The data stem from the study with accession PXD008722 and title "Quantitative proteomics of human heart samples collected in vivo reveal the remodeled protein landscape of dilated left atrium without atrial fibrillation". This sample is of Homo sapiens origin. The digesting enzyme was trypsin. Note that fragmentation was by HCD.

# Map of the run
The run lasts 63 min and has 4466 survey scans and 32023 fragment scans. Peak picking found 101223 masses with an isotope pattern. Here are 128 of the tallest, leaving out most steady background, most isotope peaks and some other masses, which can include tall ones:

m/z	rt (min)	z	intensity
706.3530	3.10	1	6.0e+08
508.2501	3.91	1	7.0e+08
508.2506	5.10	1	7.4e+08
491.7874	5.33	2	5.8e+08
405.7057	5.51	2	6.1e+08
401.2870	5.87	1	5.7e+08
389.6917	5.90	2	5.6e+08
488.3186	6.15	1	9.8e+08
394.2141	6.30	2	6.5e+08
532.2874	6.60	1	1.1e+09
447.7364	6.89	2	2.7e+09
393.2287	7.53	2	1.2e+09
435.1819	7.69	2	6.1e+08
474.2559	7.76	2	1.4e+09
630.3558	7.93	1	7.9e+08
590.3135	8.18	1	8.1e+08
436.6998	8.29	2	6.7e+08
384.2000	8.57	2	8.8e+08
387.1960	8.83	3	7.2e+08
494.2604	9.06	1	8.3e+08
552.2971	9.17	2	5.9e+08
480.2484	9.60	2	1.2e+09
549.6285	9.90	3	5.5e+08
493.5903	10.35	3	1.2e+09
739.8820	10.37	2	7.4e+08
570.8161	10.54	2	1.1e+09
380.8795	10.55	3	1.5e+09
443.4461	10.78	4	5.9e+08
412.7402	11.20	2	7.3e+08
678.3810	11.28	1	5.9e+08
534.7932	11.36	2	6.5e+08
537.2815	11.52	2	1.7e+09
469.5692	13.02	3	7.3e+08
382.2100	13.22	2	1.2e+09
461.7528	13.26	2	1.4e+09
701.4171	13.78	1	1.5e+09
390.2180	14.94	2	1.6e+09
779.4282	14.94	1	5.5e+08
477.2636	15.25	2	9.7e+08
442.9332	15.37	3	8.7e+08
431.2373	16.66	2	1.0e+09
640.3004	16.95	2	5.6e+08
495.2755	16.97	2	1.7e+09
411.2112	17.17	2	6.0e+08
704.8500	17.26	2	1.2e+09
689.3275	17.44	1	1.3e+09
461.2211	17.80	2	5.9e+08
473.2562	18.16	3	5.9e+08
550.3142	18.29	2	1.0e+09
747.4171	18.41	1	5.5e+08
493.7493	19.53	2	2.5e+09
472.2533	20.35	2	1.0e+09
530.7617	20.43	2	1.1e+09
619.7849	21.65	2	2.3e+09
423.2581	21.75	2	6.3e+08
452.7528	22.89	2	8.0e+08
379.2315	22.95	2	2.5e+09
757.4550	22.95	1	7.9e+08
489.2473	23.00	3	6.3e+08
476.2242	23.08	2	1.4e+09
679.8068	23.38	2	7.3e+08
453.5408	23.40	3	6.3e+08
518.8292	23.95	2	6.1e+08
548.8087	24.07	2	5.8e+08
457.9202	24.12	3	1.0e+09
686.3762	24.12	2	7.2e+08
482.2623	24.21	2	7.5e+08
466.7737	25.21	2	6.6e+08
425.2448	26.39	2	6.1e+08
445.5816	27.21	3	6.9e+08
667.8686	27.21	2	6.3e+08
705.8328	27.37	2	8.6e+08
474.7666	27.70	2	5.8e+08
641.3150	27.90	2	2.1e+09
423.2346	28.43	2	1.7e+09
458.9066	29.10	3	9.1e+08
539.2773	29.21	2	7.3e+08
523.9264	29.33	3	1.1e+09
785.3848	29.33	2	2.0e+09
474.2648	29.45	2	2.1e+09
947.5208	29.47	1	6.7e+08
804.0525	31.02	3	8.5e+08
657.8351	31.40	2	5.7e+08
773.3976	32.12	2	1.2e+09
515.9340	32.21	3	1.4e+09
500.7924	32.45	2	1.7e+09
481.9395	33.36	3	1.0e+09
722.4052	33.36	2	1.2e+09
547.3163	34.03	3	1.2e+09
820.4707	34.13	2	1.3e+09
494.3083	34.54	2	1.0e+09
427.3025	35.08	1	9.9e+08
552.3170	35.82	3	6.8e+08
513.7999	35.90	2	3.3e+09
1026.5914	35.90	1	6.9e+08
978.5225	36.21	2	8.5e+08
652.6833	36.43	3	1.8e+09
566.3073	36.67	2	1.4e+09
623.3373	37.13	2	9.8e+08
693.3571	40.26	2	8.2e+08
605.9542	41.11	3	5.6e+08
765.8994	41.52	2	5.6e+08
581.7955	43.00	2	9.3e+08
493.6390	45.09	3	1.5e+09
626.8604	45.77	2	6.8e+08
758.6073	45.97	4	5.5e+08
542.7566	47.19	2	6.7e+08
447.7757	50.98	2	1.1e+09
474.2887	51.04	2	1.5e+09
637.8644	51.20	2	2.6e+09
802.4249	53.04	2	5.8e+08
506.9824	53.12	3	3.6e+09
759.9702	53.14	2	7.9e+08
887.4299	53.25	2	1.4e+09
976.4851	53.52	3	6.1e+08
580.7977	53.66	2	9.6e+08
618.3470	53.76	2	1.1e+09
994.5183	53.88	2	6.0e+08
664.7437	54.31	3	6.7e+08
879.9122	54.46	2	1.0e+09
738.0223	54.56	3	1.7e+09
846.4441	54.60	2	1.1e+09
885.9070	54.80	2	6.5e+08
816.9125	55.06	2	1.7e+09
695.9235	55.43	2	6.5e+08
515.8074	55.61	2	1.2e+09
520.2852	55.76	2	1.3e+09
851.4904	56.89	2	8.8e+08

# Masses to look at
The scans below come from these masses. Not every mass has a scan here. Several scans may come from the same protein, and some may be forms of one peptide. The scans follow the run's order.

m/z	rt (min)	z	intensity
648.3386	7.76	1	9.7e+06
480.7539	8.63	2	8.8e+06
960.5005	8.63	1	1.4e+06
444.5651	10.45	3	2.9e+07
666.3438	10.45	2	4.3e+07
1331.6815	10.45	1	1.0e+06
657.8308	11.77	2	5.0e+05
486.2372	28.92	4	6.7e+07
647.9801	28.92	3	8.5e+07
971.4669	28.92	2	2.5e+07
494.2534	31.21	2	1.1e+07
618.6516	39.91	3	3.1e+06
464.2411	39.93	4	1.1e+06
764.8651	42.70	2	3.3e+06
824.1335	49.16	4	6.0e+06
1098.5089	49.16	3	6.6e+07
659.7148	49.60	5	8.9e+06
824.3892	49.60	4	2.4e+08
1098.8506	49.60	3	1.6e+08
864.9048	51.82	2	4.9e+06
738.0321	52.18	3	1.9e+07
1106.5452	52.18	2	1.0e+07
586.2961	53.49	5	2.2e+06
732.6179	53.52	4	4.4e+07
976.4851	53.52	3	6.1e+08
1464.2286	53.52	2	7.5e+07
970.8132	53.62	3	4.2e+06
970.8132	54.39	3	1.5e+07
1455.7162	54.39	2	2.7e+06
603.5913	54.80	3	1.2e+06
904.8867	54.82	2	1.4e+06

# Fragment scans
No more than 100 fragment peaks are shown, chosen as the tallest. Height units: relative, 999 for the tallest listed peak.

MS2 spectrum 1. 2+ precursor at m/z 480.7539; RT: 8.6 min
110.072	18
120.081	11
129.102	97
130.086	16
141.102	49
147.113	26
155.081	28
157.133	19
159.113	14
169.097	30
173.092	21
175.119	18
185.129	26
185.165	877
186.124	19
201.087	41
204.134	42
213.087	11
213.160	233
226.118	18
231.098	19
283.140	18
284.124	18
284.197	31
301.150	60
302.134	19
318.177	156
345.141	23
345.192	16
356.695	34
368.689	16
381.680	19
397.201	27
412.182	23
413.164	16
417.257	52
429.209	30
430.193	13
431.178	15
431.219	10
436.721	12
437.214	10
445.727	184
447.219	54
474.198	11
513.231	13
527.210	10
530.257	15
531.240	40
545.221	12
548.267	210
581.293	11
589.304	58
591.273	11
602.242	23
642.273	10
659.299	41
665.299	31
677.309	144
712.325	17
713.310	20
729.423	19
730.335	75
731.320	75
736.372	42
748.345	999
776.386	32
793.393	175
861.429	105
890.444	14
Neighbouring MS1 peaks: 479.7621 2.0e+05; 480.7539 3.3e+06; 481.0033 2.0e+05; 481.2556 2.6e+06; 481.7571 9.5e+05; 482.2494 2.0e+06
Peak labels:
129.102,y1-H2O
130.086,y1-NH3
147.113,y1
157.133,int IA-CO
173.092,int AE-CO
185.129,int IA
185.165,a2
186.124,y2-H2O
201.087,int AE
204.134,y2
213.087,int ET-H2O
213.160,b2
231.098,int ET
284.124,int AET-H2O
284.197,b3
301.150,y3-NH3
302.134,int AET
318.177,y3
345.141,int TEN
429.209,y4-H2O
430.193,y4-NH3
431.178,int AETE
431.219,y8++
447.219,y4
530.257,y5-H2O
531.240,y5-NH3
548.267,y5
659.299,y6-H2O
677.309,y6
730.335,y7-H2O
731.320,y7-NH3
748.345,y7
861.429,y8
Peptide candidates:
1) VIAETENGK | 99%
Protein: Myosin-6 (MYH6, P13533)

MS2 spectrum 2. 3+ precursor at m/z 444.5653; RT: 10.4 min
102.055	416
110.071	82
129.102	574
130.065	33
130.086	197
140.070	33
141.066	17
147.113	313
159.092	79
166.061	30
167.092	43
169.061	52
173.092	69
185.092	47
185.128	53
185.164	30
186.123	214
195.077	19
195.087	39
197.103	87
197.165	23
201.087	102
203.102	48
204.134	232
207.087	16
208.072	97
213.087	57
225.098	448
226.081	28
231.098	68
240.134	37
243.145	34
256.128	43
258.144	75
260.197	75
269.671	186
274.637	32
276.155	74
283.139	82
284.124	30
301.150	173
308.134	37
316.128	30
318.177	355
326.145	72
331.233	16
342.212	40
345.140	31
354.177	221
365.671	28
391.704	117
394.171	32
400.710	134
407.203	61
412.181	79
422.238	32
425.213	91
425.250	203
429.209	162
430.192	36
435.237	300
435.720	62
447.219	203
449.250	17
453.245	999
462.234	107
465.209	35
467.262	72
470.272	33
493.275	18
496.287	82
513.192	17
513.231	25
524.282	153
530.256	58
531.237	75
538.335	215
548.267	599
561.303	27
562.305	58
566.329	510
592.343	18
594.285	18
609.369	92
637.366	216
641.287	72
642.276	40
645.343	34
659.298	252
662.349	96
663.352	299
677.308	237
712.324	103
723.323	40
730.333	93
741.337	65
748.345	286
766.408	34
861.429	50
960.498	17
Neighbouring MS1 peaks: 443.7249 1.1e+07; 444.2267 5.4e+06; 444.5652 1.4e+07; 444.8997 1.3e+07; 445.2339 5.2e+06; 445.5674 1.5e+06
Compared with scan 1, this peptide measures about 371.18 Da heavier. Shared peaks include scan 1's y1, y2, y3, y4, y5, y6, y7 and y8.
Peak labels:
102.055,a1
129.102,y1-H2O
130.086,y1-NH3
147.113,y1
169.061,b2-H2O
173.092,int AE-CO
185.128,int IA
186.123,y2-H2O
201.087,int AE
203.102,int ET-CO
204.134,y2
213.087,int ET-H2O
226.081,b3-H2O
231.098,int ET
243.145,int GGK
274.637,y5++
301.150,y3-NH3
318.177,y3
342.212,int GGKV
345.140,int TEN
354.177,b4-H2O
365.671,y7-H2O++
429.209,y4-H2O
430.192,y4-NH3
447.219,y4
453.245,b5-H2O
530.256,y5-H2O
531.237,y5-NH3
548.267,y5
566.329,b6-H2O
637.366,b7-H2O
659.298,y6-H2O
677.308,y6
730.333,y7-H2O
748.345,y7
766.408,b8-H2O
861.429,y8
960.498,y9
Peptide candidates:
1) EGGKVIAETENGK | 99%
Protein: Myosin-6 (MYH6, P13533)
Looks chimeric with: SHTVWEK (2+, m/z 443.72): b2 225.098, y2 276.155, b3 326.145, b4 425.213, y3 462.234, y4 561.303, y5 662.349

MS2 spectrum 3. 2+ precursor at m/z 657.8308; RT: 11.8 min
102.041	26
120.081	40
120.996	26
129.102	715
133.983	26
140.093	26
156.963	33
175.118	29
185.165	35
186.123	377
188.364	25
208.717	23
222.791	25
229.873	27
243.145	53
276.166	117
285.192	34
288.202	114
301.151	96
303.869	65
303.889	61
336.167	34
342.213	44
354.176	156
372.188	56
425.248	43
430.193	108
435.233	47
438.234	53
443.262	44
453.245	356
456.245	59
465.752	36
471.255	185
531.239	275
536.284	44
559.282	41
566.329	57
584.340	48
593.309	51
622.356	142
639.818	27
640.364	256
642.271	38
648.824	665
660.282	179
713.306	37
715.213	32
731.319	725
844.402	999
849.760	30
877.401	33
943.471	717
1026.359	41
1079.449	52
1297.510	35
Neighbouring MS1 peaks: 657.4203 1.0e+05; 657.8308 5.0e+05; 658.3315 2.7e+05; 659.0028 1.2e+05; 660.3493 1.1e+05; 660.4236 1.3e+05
Relative to scan 2, the neutral mass is about 17.03 Da lighter. Moved by the same mass: that scan's y3 to 301.151, y4 to 430.193, y5 to 531.239, y6 to 660.282, y7 to 731.319.
Peak labels:
129.102,y1-H2O
186.123,y2-H2O
243.145,int GGK
285.192,int GKV
301.151,y3
342.213,int GGKV
354.176,b4-H2O
372.188,b4
430.193,y4
443.262,a5
453.245,b5-H2O
471.255,b5
531.239,y5
536.284,y10++
566.329,b6-H2O
584.340,b6
593.309,y12++
642.271,y6-H2O
648.824,parent-H2O++
660.282,y6
713.306,y7-H2O
731.319,y7
844.402,y8
943.471,y9
Peptide candidates:
1) EGGKVIAETEN[Ammonia-loss]GK | 75%
Protein: Myosin-6 (MYH6, P13533), if the peptide is right

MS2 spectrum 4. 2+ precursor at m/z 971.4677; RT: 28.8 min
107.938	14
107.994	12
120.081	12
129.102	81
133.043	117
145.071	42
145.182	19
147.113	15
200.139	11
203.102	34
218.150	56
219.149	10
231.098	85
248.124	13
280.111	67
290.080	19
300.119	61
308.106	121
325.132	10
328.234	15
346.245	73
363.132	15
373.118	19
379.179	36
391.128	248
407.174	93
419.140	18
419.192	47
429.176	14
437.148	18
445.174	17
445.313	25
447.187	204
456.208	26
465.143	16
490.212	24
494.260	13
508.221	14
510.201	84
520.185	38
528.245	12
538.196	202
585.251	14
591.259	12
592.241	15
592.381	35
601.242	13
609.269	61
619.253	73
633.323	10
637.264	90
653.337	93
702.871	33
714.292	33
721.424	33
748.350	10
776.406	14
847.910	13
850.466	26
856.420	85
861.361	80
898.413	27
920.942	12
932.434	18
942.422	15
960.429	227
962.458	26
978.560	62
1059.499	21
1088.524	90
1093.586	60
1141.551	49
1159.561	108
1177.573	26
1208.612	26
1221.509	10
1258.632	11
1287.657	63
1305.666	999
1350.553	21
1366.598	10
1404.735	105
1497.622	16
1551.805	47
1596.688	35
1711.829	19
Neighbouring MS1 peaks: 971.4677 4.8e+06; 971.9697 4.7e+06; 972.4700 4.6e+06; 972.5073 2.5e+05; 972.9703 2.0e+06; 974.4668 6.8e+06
Peak labels:
120.081,imm. F
129.102,y1-H2O
133.043,imm. C(cam)
147.113,y1
200.139,y2-H2O
203.102,a2
218.150,y2
231.098,b2
280.111,int C[Carbamidomethyl]F-CO
290.080,int EC[Carbamidomethyl]
308.106,int C[Carbamidomethyl]F
328.234,y3-H2O
346.245,y3
363.132,a3
373.118,b3-H2O
391.128,b3
407.174,int C[Carbamidomethyl]FV
419.140,int EC[Carbamidomethyl]F-H2O
437.148,int EC[Carbamidomethyl]F
445.313,y4
456.208,int PDDK
510.201,a4
520.185,b4-H2O
538.196,b4
585.251,int PDDKE
592.381,y5
609.269,a5
619.253,b5-H2O
637.264,b5
653.337,y11++
702.871,y12++
714.292,int PDDKEE
721.424,y6
776.406,y13++
847.910,y14-NH3++
850.466,y7
856.420,y14++
898.413,b15++
920.942,y15++
962.458,parent-H2O++
978.560,y8
1093.586,y9
1208.612,y10
1221.509,b10
1287.657,y11-H2O
1305.666,y11
1350.553,b11
1404.735,y12
1497.622,b12
1551.805,y13
1596.688,b13
1711.829,y14
Peptide candidates:
1) TEC[Carbamidomethyl]FVPDDKEEFVKAK | 99%
Protein: Myosin-6 (MYH6, P13533)

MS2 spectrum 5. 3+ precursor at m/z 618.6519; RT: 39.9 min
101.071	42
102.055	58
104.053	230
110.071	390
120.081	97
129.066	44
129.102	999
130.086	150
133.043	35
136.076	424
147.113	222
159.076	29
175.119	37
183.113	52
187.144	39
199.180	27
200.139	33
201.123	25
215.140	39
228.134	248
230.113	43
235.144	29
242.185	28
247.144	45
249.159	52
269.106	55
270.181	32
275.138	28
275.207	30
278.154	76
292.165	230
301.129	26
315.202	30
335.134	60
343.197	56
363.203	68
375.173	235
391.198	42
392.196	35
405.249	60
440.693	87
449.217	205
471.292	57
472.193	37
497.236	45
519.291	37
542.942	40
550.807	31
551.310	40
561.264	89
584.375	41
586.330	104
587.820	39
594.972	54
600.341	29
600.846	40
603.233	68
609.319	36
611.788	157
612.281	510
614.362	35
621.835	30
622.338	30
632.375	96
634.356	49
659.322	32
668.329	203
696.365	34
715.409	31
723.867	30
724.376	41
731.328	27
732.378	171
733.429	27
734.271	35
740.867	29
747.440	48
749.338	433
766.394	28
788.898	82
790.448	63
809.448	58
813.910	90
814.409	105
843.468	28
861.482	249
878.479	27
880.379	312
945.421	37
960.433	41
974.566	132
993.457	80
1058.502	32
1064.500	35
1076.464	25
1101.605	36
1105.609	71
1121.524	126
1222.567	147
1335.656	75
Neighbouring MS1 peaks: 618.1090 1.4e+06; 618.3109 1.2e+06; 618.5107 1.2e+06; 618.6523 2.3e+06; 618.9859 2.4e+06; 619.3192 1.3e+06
Peak labels:
101.071,a2
104.053,imm. M
110.071,imm. H
129.066,b2
129.102,y1-H2O
130.086,y1-NH3
136.076,imm. Y
147.113,y1
159.076,int TG
187.144,int LT-CO
200.139,a3
215.140,int LT
228.134,b3
230.113,int TGA
242.185,int KL
269.106,int MH
278.154,y2
292.165,int YK
301.129,int HY
335.134,int YGN
343.197,int LTGA
363.203,a4
375.173,y6++
391.198,b4
392.196,y3
405.249,int YKL
440.693,y7++
449.217,y4
472.193,int HYGN
497.236,y8++
519.291,b5
542.942,y14+++
561.264,y10++
594.972,y16+++
611.788,y11++
612.281,y5
614.362,b6-H2O
621.835,b12++
622.338,b12++ M+1
632.375,b6
659.322,y12-H2O++
668.329,y12++
715.409,b7-H2O
723.867,y13-NH3++
724.376,y13-NH3++ M+1
732.378,y13++
733.429,b7
749.338,y6
788.898,b15++
790.448,b8
813.910,y14++
814.409,y14++ M+1
843.468,b9-H2O
861.482,b9
880.379,y7
974.566,b10
993.457,y8
1064.500,y9
1105.609,b11
1121.524,y10
1222.567,y11
1335.656,y12
Peptide candidates:
1) AGVYKLTGAIMHYGNMK | 99%
Protein: Myosin-6 (MYH6, P13533)

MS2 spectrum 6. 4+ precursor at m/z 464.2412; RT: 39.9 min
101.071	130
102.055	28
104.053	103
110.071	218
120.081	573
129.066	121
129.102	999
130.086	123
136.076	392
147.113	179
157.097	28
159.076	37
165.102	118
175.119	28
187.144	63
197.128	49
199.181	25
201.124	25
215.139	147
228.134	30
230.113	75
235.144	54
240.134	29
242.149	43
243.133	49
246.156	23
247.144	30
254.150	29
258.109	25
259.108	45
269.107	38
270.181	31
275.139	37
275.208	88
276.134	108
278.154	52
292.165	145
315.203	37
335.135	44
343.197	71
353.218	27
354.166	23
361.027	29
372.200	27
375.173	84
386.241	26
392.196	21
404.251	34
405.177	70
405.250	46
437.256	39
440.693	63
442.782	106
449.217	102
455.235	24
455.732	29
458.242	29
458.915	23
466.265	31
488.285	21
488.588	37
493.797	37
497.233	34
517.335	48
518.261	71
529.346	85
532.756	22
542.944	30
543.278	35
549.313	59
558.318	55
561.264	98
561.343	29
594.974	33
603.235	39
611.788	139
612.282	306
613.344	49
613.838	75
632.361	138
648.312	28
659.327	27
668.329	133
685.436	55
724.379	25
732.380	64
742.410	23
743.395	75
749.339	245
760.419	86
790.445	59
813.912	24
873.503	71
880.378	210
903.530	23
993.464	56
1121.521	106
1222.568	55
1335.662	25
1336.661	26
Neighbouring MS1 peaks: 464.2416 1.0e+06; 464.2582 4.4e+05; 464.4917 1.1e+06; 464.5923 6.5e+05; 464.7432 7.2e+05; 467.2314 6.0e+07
The same neutral mass as scan 5, in a different charge state and at about the same time. The peaks in common include scan 5's y11, y11++, y12, y12++, y13++, y14++, y14+++ and y16+++.
Peak labels:
101.071,a2
104.053,imm. M
110.071,imm. H
129.066,b2
129.102,y1-H2O
130.086,y1-NH3
136.076,imm. Y
147.113,y1
157.097,int GV
159.076,int TG
187.144,int LT-CO
197.128,int LT-H2O
215.139,int LT
228.134,b3
230.113,int TGA
242.149,int GAI
269.107,int MH
278.154,y2
292.165,int YK
335.135,int YGN
343.197,int LTGA
375.173,y6++
392.196,y3
405.250,int YKL
440.693,y7++
449.217,y4
488.588,y13+++
497.233,y8++
532.756,y9++
542.944,y14+++
543.278,y14+++ M+1
561.264,y10++
594.974,y16+++
611.788,y11++
612.282,y5
659.327,y12-H2O++
668.329,y12++
732.380,y13++
749.339,y6
790.445,b8
813.912,y14++
880.378,y7
993.464,y8
1121.521,y10
1222.568,y11
1335.662,y12
1336.661,y12 M+1
Peptide candidates:
1) AGVYKLTGAIMHYGNMK | 99%
Protein: Myosin-6 (MYH6, P13533)
Looks chimeric with: FQELLQDLEKK (3+, m/z 464.26): y2 275.208, b2 276.134, y3 404.251, b3 405.177, y4 517.335, b4 518.261, y5 632.361, y6 760.419, y7 873.503

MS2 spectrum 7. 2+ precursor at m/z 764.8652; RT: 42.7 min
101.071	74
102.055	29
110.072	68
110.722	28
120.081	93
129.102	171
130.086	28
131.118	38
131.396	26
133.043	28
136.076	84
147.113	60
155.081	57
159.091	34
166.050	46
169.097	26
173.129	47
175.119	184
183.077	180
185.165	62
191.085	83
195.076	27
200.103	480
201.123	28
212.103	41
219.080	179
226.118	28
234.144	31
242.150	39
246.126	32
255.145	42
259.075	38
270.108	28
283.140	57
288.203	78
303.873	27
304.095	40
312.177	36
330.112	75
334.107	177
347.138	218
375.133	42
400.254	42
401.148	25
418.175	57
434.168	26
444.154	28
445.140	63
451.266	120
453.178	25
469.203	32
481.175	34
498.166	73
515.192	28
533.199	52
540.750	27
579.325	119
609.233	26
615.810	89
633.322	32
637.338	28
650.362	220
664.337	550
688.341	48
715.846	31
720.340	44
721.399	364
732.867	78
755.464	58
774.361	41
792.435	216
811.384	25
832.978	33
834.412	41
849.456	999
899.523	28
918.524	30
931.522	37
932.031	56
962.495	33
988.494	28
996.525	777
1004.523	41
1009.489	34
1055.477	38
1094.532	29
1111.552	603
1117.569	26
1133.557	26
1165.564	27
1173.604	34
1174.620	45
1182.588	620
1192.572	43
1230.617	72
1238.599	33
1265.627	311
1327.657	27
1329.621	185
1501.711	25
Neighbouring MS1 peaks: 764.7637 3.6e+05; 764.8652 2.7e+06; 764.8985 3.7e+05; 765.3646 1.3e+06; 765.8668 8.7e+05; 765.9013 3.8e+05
Peak labels:
101.071,imm. Q
120.081,imm. F
136.076,imm. Y
175.119,y1
183.077,b2-NH3
191.085,int M[Oxidation]A-CO
200.103,b2
219.080,int M[Oxidation]A
283.140,b3-CH4SO
288.203,y2
330.112,b3-NH3
334.107,int M[Oxidation]AD
347.138,b3
401.148,b4-NH3
418.175,b4
451.266,y3
469.203,b5-CH4SO
481.175,int M[Oxidation]ADF
515.192,b5-H2O
533.199,b5
579.325,y4
650.362,y5
720.340,y13-H2O++
721.399,y6
732.867,parent-CH4SO++
792.435,y7
849.456,y8
996.525,y9
1094.532,y10-NH3
1111.552,y10
1165.564,y11-NH3
1182.588,y11
1265.627,y12-CH4SO
1329.621,y12
Peptide candidates:
1) AQM[Oxidation]ADFGAAAQYLR | 99%
Protein: Myosin-6 (MYH6, P13533)

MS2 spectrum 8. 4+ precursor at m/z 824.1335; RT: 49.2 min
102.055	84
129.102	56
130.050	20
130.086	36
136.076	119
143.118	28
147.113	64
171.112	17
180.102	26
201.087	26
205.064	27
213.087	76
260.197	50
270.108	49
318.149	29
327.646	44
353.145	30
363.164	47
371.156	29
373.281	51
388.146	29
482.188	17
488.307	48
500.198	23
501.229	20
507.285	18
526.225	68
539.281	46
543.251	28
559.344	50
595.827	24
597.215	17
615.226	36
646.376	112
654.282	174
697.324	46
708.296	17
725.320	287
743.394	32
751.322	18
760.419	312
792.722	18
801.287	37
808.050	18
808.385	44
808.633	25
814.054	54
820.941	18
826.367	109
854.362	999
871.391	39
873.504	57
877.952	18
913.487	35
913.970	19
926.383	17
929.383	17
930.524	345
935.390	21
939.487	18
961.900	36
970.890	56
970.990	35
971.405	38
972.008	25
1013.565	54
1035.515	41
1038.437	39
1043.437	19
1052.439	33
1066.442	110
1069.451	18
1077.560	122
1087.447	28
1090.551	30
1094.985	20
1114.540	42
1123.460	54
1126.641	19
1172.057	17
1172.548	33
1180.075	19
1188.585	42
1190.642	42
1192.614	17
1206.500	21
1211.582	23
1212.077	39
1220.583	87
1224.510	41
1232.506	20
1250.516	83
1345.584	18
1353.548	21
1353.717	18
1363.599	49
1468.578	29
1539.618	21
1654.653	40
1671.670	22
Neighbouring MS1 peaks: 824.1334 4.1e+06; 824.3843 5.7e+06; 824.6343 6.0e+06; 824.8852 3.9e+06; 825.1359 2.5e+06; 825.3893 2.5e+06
Peak labels:
102.055,imm. E
129.102,y1-H2O
130.086,y1-NH3
136.076,imm. Y
143.118,int GL-CO
147.113,y1
171.112,int GL
201.087,int AE
205.064,int M[Oxidation]G
213.087,int PD
260.197,y2
270.108,int PDG
318.149,int LM[Oxidation]G
327.646,b5++
363.164,b6++
371.156,int PDGT
373.281,y3
388.146,int NSAD
488.307,y4
500.198,int PDGTE
507.285,y10-CH4SO++
526.225,b4
539.281,y10++
543.251,int REEQ
559.344,y5
595.827,y11++
615.226,int PDGTED
646.376,y6
654.282,b5
697.324,a6
708.296,b6-NH3
725.320,b6
743.394,y7-NH3
760.419,y7
814.054,y23+++
826.367,a7
854.362,b7
873.504,y8
877.952,y16++
926.383,b17-H2O++
930.524,y9
935.390,b17++
961.900,b18-H2O++
970.990,y18++
1013.565,y10-CH4SO
1035.515,y19++
1043.437,b19-H2O++
1052.439,b19++
1066.442,b9
1077.560,y10
1114.540,y21++
1123.460,b10
1126.641,y11-CH4SO
1172.057,y22++
1188.585,y23-CH4SO++
1190.642,y11
1206.500,b11-H2O
1211.582,y23-H2O++
1212.077,y23-NH3++
1220.583,y23++
1224.510,b11
1353.548,b12
1353.717,y12
1468.578,b13
1539.618,b14
1654.653,b15
Peptide candidates:
1) [Gln->pyro-Glu]-QREEQAEPDGTEDADKSAYLM[Oxidation]GLNSADLLK | 99%
Protein: Myosin-6 (MYH6, P13533)

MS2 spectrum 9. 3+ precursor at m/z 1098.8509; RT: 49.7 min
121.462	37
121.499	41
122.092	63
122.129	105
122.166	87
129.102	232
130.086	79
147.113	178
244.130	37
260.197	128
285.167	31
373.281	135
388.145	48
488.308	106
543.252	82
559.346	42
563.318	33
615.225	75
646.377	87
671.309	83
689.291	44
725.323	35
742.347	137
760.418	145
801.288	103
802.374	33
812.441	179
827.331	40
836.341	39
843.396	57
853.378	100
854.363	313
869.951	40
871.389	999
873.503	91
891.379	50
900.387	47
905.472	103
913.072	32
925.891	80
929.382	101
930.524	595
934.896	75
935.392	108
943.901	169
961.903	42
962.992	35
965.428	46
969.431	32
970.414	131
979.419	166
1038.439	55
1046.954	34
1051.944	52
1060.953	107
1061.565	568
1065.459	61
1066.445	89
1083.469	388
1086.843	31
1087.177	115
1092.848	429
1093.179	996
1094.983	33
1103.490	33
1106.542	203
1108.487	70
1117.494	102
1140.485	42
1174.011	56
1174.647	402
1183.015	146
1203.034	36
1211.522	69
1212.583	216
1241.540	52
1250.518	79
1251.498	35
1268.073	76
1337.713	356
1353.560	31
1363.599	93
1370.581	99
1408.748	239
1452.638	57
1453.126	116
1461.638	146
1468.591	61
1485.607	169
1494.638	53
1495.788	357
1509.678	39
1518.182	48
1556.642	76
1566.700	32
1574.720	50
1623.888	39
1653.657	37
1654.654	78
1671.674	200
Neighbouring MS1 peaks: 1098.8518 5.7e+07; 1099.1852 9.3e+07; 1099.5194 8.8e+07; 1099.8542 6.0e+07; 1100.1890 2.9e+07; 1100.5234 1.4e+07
Relative to scan 8, this peptide measures about 1.03 Da heavier. The peaks in common include that scan's y2, y3, y4, y5, y6, y7, y8 and y9.
Peak labels:
129.102,y1-H2O
130.086,y1-NH3
147.113,y1
244.130,int DK
260.197,y2
285.167,b2
373.281,y3
388.145,int NSAD
488.308,y4
543.252,b4
559.346,y5
615.225,int PDGTED
646.377,y6
671.309,b5
725.323,b6-NH3
742.347,b6
760.418,y7
812.441,y15++
827.331,b15-H2O++
836.341,b15++
843.396,a7
853.378,b7-H2O
854.363,b7-NH3
869.951,y16++
871.389,b7
873.503,y8
891.379,b16-H2O++
900.387,b16++
905.472,y17++
930.524,y9
934.896,b17-H2O++
935.392,b17-NH3++
943.901,b17++
962.992,y18++
970.414,b18-H2O++
979.419,b18++
1051.944,b19-H2O++
1060.953,b19++
1061.565,y10
1065.459,b9-H2O
1066.445,b9-NH3
1083.469,b9
1092.848,parent-H2O+++
1093.179,parent-NH3+++
1106.542,y21++
1108.487,b20-H2O++
1117.494,b20++
1140.485,b10
1174.011,b21-H2O++
1174.647,y11
1183.015,b21++
1211.522,b22++
1212.583,y23++
1241.540,b11
1268.073,b23++
1337.713,y12
1353.560,b12-NH3
1370.581,b12
1408.748,y13
1452.638,b27-H2O++
1453.126,b27-NH3++
1461.638,b27++
1468.591,b13-NH3
1485.607,b13
1495.788,y14
1509.678,b28-NH3++
1518.182,b28++
1556.642,b14
1574.720,b29++
1623.888,y15
1653.657,b15-H2O
1654.654,b15-NH3
1671.674,b15
Peptide candidates:
1) QREEQAEPDGTEDADKSAYLMGLNSADLLK | 99%
Protein: Myosin-6 (MYH6, P13533)

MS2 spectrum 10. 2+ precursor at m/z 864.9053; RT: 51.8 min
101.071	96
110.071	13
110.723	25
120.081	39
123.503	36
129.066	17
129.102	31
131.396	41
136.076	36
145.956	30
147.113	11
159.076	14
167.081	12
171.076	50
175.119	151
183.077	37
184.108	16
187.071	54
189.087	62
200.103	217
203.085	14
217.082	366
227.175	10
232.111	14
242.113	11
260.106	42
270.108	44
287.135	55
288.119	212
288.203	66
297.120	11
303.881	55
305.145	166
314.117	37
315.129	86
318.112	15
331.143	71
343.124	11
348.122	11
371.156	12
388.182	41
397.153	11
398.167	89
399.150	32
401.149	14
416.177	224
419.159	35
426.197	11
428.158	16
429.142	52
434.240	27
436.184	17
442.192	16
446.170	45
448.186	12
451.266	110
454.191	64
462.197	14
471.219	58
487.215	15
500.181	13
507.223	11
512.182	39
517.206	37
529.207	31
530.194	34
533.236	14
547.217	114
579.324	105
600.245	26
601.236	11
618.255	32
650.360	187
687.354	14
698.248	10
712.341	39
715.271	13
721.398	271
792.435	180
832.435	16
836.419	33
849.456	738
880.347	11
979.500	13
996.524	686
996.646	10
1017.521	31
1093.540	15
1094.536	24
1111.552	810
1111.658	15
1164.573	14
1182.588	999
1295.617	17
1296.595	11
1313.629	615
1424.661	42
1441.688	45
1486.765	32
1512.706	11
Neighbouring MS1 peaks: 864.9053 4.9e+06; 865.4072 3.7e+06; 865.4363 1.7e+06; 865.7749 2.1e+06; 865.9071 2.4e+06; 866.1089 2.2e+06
Relative to scan 7, the neutral mass is about 200.08 Da heavier. Recurring here: scan 7's y4, y5, y6, y7, y8, y9, y10 and y11. Shifted by that mass: scan 7's b3 to 547.217 (b5 here), b4 to 618.255 (b6 here).
Peak labels:
101.071,imm. Q
120.081,imm. F
129.066,int GA
136.076,imm. Y
159.076,int DA-CO
175.119,y1
187.071,int DA
189.087,a2
200.103,int AQ
203.085,int MA
217.082,b2
232.111,int QM-CO
260.106,int QM
270.108,b3-H2O
288.119,b3
288.203,y2
315.129,int DAQ
318.112,int MAD
331.143,int AQM
388.182,a4
398.167,b4-H2O
399.150,b4-NH3
416.177,b4
434.240,y3-NH3
446.170,int DAQM
451.266,y3
529.207,b5-H2O
530.194,b5-NH3
547.217,b5
579.324,y4
600.245,b6-H2O
618.255,b6
650.360,y5
712.341,y13-H2O++
715.271,b7-H2O
721.398,y6
792.435,y7
832.435,y8-NH3
849.456,y8
880.347,b8
979.500,y9-NH3
996.524,y9
1093.540,y10-H2O
1111.552,y10
1164.573,y11-H2O
1182.588,y11
1295.617,y12-H2O
1296.595,y12-NH3
1313.629,y12
1424.661,y13-NH3
1441.688,y13
Peptide candidates:
1) TDAQMADFGAAAQYLR | 99%
Protein: Myosin-6 (MYH6, P13533)

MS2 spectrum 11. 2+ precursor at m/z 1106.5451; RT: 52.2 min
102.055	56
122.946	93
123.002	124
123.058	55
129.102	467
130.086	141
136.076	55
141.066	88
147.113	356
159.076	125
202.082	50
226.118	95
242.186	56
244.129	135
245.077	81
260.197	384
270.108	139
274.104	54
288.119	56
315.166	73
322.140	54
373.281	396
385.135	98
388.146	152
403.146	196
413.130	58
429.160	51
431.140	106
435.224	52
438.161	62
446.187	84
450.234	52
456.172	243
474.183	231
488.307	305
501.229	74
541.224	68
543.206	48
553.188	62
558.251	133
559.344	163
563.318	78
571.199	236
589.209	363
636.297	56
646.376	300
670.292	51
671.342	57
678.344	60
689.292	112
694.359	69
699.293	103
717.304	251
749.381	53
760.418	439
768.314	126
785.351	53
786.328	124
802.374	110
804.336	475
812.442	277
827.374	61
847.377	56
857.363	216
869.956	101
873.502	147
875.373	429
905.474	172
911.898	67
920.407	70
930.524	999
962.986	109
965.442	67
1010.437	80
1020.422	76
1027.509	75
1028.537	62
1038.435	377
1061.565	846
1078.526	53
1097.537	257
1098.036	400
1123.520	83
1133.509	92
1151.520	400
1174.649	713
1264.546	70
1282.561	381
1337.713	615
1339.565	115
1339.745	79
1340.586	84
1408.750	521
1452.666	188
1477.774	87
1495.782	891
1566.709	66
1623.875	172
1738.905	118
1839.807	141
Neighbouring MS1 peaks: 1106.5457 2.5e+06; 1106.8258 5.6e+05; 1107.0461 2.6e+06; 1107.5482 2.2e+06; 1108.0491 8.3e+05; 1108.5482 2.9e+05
Relative to scan 9, this peptide measures about 1082.46 Da lighter. The peaks in common include scan 9's y12, y13, y14, y15, y15++, y16++, y17++ and y18++. Shifted by that mass, divided by the ion's charge: scan 9's b12 to 288.119 (b3 here), b13 to 403.146 (b4 here), b14 to 474.183 (b5 here), b15 to 589.209 (b6 here), b22++ to 670.292 (b13++ here).
Peak labels:
102.055,imm. E
129.102,y1-H2O
130.086,y1-NH3
136.076,imm. Y
141.066,b2-H2O
147.113,y1
159.076,b2
202.082,int NS
242.186,y2-H2O
244.129,int DK
245.077,int ED
260.197,y2
270.108,b3-H2O
274.104,int SAD
288.119,b3
315.166,int ADK
322.140,int SAY
373.281,y3
385.135,b4-H2O
388.146,int NSAD
403.146,b4
431.140,int EDAD
435.224,int SAYL
446.187,a5
450.234,int KSAY
456.172,b5-H2O
474.183,b5
488.307,y4
559.344,y5
571.199,b6-H2O
589.209,b6
646.376,y6
670.292,b13++
699.293,b7-H2O
717.304,b7
760.418,y7
786.328,b8-H2O
804.336,b8
812.442,y15++
827.374,b16++
847.377,a9
857.363,b9-H2O
869.956,y16++
873.502,y8
875.373,b9
905.474,y17++
911.898,b18-NH3++
920.407,b18++
930.524,y9
962.986,y18++
1010.437,a10
1020.422,b10-H2O
1027.509,y19++
1038.435,b10
1061.565,y10
1097.537,parent-H2O++
1098.036,parent-NH3++
1123.520,a11
1133.509,b11-H2O
1151.520,b11
1174.649,y11
1264.546,b12-H2O
1282.561,b12
1337.713,y12
1408.750,y13
1452.666,b14
1477.774,y14-H2O
1495.782,y14
1566.709,b15
1623.875,y15
1738.905,y16
1839.807,b18
Peptide candidates:
1) GTEDADKSAYLMGLNSADLLK | 99%
Protein: Myosin-6 (MYH6, P13533)

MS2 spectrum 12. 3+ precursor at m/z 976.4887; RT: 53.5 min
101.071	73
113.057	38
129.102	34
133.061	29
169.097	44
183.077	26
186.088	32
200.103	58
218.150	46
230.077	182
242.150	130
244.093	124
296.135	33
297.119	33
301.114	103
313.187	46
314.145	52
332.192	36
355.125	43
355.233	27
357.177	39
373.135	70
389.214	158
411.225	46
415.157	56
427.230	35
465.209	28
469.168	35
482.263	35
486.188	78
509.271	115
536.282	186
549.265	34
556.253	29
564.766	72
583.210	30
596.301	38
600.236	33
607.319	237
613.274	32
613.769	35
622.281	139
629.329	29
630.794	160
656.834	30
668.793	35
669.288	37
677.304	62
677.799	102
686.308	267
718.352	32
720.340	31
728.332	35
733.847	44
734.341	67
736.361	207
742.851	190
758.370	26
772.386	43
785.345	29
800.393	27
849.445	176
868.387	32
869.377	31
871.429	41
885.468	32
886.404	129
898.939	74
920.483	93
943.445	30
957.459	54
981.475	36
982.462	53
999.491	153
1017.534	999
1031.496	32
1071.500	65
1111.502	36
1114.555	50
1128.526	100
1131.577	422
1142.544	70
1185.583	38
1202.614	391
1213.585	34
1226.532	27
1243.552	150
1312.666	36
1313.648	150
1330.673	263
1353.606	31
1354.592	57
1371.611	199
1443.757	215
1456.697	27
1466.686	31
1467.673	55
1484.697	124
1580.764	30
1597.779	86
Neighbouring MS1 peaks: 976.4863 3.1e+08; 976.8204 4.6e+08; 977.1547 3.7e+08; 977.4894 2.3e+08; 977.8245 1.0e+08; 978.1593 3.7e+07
Peak labels:
101.071,imm. Q
129.102,y1-H2O
169.097,int PA
186.088,int NA
200.103,int QA
218.150,y2
230.077,b2
242.150,int QI
244.093,int DQ
301.114,b3
313.187,int IQA
314.145,int QAN
332.192,y3
355.125,int EDQ-H2O
355.233,int QII
357.177,int DQI
373.135,int EDQ
389.214,y4
411.225,int PALE
415.157,b4
427.230,int IQAN
469.168,b5-NH3
482.263,int PALEA
509.271,y10++
536.282,y5
556.253,b11-NH3++
564.766,b11++
583.210,b6-NH3
600.236,b6
607.319,y6
613.274,b12-H2O++
613.769,b12-NH3++
622.281,b12++
629.329,int PALEAF
656.834,y13-H2O++
677.304,b13-H2O++
677.799,b13-NH3++
686.308,b13++
718.352,y7-H2O
728.332,b7
733.847,b14-H2O++
734.341,b14-NH3++
736.361,y7
742.851,b14++
785.345,b8
849.445,y8
868.387,b9-H2O
869.377,b9-NH3
886.404,b9
898.939,b17++
920.483,y9
981.475,b10-H2O
982.462,b10-NH3
999.491,b10
1017.534,y10
1031.496,b20-NH3++
1111.502,b11-NH3
1114.555,y11-NH3
1128.526,b11
1131.577,y11
1185.583,y12-NH3
1202.614,y12
1226.532,b12-NH3
1243.552,b12
1312.666,y13-H2O
1313.648,y13-NH3
1330.673,y13
1353.606,b13-H2O
1354.592,b13-NH3
1371.611,b13
1443.757,y14
1456.697,a14
1466.686,b14-H2O
1467.673,b14-NH3
1484.697,b14
1580.764,b15-NH3
1597.779,b15
Peptide candidates:
1) DNANANKGTLEDQIIQANPALEAFGNAK | 99%
Protein: Myosin-6 (MYH6, P13533)

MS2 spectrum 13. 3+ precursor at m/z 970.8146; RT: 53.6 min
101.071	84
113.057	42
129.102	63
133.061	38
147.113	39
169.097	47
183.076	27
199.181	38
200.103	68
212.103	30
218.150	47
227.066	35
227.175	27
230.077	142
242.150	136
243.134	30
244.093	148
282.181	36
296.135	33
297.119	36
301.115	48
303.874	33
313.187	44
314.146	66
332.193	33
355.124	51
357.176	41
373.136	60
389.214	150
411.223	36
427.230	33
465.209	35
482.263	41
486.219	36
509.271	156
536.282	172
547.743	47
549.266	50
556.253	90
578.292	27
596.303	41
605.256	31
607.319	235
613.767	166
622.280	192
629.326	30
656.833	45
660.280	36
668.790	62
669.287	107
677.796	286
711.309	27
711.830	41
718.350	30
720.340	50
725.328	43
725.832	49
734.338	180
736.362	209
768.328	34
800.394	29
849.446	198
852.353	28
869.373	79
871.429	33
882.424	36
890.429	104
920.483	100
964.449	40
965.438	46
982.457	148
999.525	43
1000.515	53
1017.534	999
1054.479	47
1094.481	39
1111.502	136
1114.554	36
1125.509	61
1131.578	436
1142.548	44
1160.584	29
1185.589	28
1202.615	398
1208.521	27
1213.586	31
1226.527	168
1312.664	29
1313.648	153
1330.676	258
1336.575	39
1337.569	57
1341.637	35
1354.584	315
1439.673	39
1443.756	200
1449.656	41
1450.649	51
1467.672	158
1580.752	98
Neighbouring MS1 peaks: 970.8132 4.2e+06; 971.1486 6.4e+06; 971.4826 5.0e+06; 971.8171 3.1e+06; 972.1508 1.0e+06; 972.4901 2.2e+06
Peak labels:
101.071,imm. Q
129.102,y1-H2O
147.113,y1
169.097,int PA
199.181,int II-CO
200.103,int QA
212.103,int NP
218.150,y2
227.175,int II
230.077,b2
242.150,int QI
243.134,int LE
244.093,int DQ
282.181,int PAL
301.115,b3
313.187,int IQA
314.146,int QAN
332.193,y3
355.124,int EDQ-H2O
357.176,int DQI
373.136,int EDQ
389.214,y4
411.223,int PALE
427.230,int IQAN
482.263,int PALEA
486.219,int LEDQ
509.271,y10++
536.282,y5
547.743,b11-NH3++
556.253,b11++
605.256,b12-NH3++
607.319,y6
613.767,b12++
629.326,int PALEAF
656.833,y13-H2O++
668.790,b13-H2O++
669.287,b13-NH3++
677.796,b13++
711.309,b7
718.350,y7-H2O
725.328,b14-H2O++
725.832,b14-NH3++
734.338,b14++
736.362,y7
768.328,b8
849.446,y8
852.353,b9-NH3
869.373,b9
890.429,b17++
920.483,y9
964.449,b10-H2O
965.438,b10-NH3
982.457,b10
999.525,y10-H2O
1000.515,y10-NH3
1017.534,y10
1094.481,b11-NH3
1111.502,b11
1114.554,y11-NH3
1131.578,y11
1185.589,y12-NH3
1202.615,y12
1208.521,b12-H2O
1226.527,b12
1312.664,y13-H2O
1313.648,y13-NH3
1330.676,y13
1336.575,b13-H2O
1337.569,b13-NH3
1354.584,b13
1439.673,a14
1443.756,y14
1449.656,b14-H2O
1450.649,b14-NH3
1467.672,b14
1580.752,b15
Peptide candidates:
1) DNAN[Ammonia-loss]ANKGTLEDQIIQANPALEAFGNAK | 35%
2) DNANAN[Ammonia-loss]KGTLEDQIIQANPALEAFGNAK | 35%
The peaks do not settle the modification site.
Protein: Myosin-6 (MYH6, P13533), if the peptide is right

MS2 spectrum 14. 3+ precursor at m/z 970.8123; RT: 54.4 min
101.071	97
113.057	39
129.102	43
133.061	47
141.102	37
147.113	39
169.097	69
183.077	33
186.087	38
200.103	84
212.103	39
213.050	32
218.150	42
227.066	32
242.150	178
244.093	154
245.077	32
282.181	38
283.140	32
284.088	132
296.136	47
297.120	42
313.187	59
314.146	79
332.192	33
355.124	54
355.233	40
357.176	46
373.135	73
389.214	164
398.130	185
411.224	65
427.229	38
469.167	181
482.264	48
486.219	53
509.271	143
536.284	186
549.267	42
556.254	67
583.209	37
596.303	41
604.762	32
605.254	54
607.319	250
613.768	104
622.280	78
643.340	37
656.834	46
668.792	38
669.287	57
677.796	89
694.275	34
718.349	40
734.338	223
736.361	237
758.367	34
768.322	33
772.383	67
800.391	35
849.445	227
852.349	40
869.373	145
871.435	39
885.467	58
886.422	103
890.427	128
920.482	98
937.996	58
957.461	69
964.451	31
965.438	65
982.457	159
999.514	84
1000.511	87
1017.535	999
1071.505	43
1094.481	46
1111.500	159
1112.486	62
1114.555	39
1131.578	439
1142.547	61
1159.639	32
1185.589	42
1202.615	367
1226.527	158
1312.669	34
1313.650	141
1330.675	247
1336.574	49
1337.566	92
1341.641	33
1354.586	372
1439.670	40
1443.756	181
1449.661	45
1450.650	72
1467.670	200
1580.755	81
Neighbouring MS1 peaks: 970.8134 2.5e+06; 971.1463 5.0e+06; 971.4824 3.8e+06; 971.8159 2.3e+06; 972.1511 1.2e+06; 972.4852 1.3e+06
Relative to scan 12, this peptide measures about 17.03 Da lighter. The peaks in common include scan 12's y8, y9, y10, y10++, y11, y12, y13 and y14. Moved by the same mass: that scan's b2 to 213.050, b3 to 284.088, b4 to 398.130, b6 to 583.209, b8 to 768.322.
Peak labels:
101.071,imm. Q
129.102,y1-H2O
141.102,int PA-CO
147.113,y1
169.097,int PA
186.087,int AN
200.103,int QA
212.103,int NP
213.050,b2
218.150,y2
227.066,int ED-H2O
242.150,int QI
244.093,int DQ
245.077,int ED
282.181,int PAL
283.140,int ANP
284.088,b3
313.187,int IQA
314.146,int QAN
332.192,y3
355.124,int EDQ-H2O
355.233,int QII
357.176,int DQI
373.135,int EDQ
389.214,y4
398.130,b4
411.224,int PALE
427.229,int IQAN
469.167,b5
482.264,int PALEA
486.219,int LEDQ
509.271,y10++
536.284,y5
556.254,b11++
583.209,b6
604.762,b12-H2O++
605.254,b12-NH3++
607.319,y6
613.768,b12++
656.834,y13-H2O++
668.792,b13-H2O++
669.287,b13-NH3++
677.796,b13++
694.275,b7-NH3
718.349,y7-H2O
734.338,b14++
736.361,y7
768.322,b8
849.445,y8
852.349,b9-NH3
869.373,b9
890.427,b17++
920.482,y9
964.451,b10-H2O
965.438,b10-NH3
982.457,b10
1000.511,y10-NH3
1017.535,y10
1094.481,b11-NH3
1111.500,b11
1114.555,y11-NH3
1131.578,y11
1185.589,y12-NH3
1202.615,y12
1226.527,b12
1312.669,y13-H2O
1313.650,y13-NH3
1330.675,y13
1336.574,b13-H2O
1337.566,b13-NH3
1354.586,b13
1439.670,a14
1443.756,y14
1449.661,b14-H2O
1450.650,b14-NH3
1467.670,b14
1580.755,b15
Peptide candidates:
1) DN[Ammonia-loss]ANANKGTLEDQIIQANPALEAFGNAK | 70%
Protein: Myosin-6 (MYH6, P13533), if the peptide is right

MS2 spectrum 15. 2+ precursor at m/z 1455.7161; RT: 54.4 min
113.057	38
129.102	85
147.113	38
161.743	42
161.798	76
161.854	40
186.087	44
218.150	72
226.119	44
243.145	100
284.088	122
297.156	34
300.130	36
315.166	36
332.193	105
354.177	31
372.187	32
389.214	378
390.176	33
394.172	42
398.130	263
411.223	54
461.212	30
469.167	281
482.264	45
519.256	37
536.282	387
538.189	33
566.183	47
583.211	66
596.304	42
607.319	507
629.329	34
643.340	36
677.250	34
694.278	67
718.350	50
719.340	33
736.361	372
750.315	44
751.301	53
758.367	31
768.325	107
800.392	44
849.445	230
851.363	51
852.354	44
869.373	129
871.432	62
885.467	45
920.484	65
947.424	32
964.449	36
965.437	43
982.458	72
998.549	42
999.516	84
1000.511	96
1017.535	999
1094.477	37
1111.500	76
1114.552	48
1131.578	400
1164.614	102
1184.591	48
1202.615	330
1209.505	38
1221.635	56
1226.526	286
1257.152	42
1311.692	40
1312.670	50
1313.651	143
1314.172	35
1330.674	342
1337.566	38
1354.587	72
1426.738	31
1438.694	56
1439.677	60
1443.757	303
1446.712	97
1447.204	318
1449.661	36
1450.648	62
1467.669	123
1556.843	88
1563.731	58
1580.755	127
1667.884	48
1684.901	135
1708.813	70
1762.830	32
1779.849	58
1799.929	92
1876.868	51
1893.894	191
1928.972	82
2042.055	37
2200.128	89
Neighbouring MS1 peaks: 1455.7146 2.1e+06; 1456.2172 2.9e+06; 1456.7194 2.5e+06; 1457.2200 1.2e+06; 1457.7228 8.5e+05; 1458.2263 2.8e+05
Relative to scan 12, this peptide measures about 17.03 Da lighter. Recurring here: scan 12's y7, y8, y9, y10, y11, y12, y13 and y14. Shifted by that mass: that scan's b3 to 284.088, b4 to 398.130, b6 to 583.211, b8 to 768.325, b9 to 869.373.
Peak labels:
129.102,y1-H2O
147.113,y1
186.087,int AN
218.150,y2
243.145,int NK
284.088,b3
300.130,int NAN
315.166,y3-NH3
332.193,y3
354.177,int ANPA
372.187,y4-NH3
389.214,y4
390.176,int AFGN
398.130,b4
411.223,int PALE
469.167,b5
482.264,int PALEA
519.256,y5-NH3
536.282,y5
566.183,b6-NH3
583.211,b6
607.319,y6
629.329,int PALEAF
694.278,b7-NH3
718.350,y7-H2O
719.340,y7-NH3
736.361,y7
750.315,b8-H2O
751.301,b8-NH3
768.325,b8
849.445,y8
851.363,b9-H2O
852.354,b9-NH3
869.373,b9
920.484,y9
964.449,b10-H2O
965.437,b10-NH3
982.458,b10
999.516,y10-H2O
1000.511,y10-NH3
1017.535,y10
1094.477,b11-NH3
1111.500,b11
1114.552,y11-NH3
1131.578,y11
1164.614,y22++
1202.615,y12
1209.505,b12-NH3
1221.635,y23++
1226.526,b12
1257.152,y24++
1312.670,y13-H2O
1313.651,y13-NH3
1314.172,y25++
1330.674,y13
1337.566,b13-NH3
1354.587,b13
1426.738,y14-NH3
1439.677,a14
1443.757,y14
1446.712,parent-H2O++
1447.204,parent-NH3++
1449.661,b14-H2O
1450.648,b14-NH3
1467.669,b14
1556.843,y15
1563.731,b15-NH3
1580.755,b15
1667.884,y16-NH3
1684.901,y16
1708.813,b16
1762.830,b17-NH3
1779.849,b17
1799.929,y17
1876.868,b18-NH3
1893.894,b18
1928.972,y18
2042.055,y19
2200.128,y21
Peptide candidates:
1) DN[Ammonia-loss]ANANKGTLEDQIIQANPALEAFGNAK | 70%
Protein: Myosin-6 (MYH6, P13533), if the peptide is right

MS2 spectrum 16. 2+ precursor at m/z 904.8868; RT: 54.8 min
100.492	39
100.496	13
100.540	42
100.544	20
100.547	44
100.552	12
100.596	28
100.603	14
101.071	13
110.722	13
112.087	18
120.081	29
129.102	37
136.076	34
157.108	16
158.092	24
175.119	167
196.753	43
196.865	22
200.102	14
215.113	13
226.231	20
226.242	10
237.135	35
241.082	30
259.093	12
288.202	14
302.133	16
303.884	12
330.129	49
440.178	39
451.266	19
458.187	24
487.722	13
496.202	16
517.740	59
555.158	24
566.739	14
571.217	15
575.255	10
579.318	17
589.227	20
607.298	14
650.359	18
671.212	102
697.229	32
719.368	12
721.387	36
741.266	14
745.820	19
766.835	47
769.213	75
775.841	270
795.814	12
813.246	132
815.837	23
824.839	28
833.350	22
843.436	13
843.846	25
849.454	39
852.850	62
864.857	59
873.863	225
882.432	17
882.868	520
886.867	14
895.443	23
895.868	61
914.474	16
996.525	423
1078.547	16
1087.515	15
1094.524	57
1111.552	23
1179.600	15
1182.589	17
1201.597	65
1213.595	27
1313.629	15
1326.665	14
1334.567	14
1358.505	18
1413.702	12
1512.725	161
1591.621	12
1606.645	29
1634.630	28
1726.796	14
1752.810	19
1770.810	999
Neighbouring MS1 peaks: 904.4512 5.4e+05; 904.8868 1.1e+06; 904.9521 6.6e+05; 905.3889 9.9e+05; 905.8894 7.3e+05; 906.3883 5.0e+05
Compared with scan 10, this peptide measures about 79.96 Da heavier. The peaks in common include scan 10's y2, y3, y5, y8, y9, y10, y11 and y12.
Peak labels:
101.071,imm. Q
112.087,imm. R-NH3
120.081,imm. F
136.076,imm. Y
157.108,y1-H2O
158.092,y1-NH3
175.119,y1
200.102,int GAA
288.202,y2
451.266,y3
650.359,y5
813.246,b7
849.454,y8
996.525,y9
1094.524,y10-NH3
1111.552,y10
1182.589,y11
1313.629,y12
1358.505,b13
1512.725,y14
Peptide candidates:
1) T[Phospho]DAQMADFGAAAQYLR | 95%
Protein: Myosin-6 (MYH6, P13533)

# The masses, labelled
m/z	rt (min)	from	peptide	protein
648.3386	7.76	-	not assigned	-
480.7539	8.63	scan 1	VIAETENGK	MYH6
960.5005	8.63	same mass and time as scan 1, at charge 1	VIAETENGK	MYH6
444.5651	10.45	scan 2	EGGKVIAETENGK	MYH6
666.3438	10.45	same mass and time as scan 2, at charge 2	EGGKVIAETENGK	MYH6
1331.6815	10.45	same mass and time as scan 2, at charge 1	EGGKVIAETENGK	MYH6
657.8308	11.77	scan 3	EGGKVIAETEN[Ammonia-loss]GK (uncertain)	MYH6, if the peptide is right
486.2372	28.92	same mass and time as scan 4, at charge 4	TEC[Carbamidomethyl]FVPDDKEEFVKAK	MYH6
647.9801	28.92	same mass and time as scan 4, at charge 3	TEC[Carbamidomethyl]FVPDDKEEFVKAK	MYH6
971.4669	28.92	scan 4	TEC[Carbamidomethyl]FVPDDKEEFVKAK	MYH6
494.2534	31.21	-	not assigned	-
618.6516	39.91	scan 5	AGVYKLTGAIMHYGNMK	MYH6
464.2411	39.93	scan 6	AGVYKLTGAIMHYGNMK	MYH6
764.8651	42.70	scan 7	AQM[Oxidation]ADFGAAAQYLR	MYH6
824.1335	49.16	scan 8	[Gln->pyro-Glu]-QREEQAEPDGTEDADKSAYLM[Oxidation]GLNSADLLK	MYH6
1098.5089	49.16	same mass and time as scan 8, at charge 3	[Gln->pyro-Glu]-QREEQAEPDGTEDADKSAYLM[Oxidation]GLNSADLLK	MYH6
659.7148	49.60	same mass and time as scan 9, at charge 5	QREEQAEPDGTEDADKSAYLMGLNSADLLK	MYH6
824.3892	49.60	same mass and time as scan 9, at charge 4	QREEQAEPDGTEDADKSAYLMGLNSADLLK	MYH6
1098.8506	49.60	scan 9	QREEQAEPDGTEDADKSAYLMGLNSADLLK	MYH6
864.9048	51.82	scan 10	TDAQMADFGAAAQYLR	MYH6
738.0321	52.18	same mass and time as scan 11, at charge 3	GTEDADKSAYLMGLNSADLLK	MYH6
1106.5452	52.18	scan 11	GTEDADKSAYLMGLNSADLLK	MYH6
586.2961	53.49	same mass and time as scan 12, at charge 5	DNANANKGTLEDQIIQANPALEAFGNAK	MYH6
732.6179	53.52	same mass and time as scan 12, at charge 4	DNANANKGTLEDQIIQANPALEAFGNAK	MYH6
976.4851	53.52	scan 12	DNANANKGTLEDQIIQANPALEAFGNAK	MYH6
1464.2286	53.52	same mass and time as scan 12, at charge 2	DNANANKGTLEDQIIQANPALEAFGNAK	MYH6
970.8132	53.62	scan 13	DNAN[Ammonia-loss]ANKGTLEDQIIQANPALEAFGNAK (only a guess)	MYH6, if the peptide is right
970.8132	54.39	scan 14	DN[Ammonia-loss]ANANKGTLEDQIIQANPALEAFGNAK (uncertain)	MYH6, if the peptide is right
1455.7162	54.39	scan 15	DN[Ammonia-loss]ANANKGTLEDQIIQANPALEAFGNAK (uncertain)	MYH6, if the peptide is right
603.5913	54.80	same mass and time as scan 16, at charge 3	T[Phospho]DAQMADFGAAAQYLR	MYH6
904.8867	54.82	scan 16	T[Phospho]DAQMADFGAAAQYLR	MYH6

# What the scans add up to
- Scans 1, 2, 4, 5, 6, 7, 8, 9, 10, 11, 12 and 16: 9 peptides of Myosin-6 (MYH6, P13533). These scans cover residues 2-17, 35-50, 55-67, 208-235, 348-364 and 369-398 of its 1939 residues. Scans 3, 13, 14 and 15 may belong here too.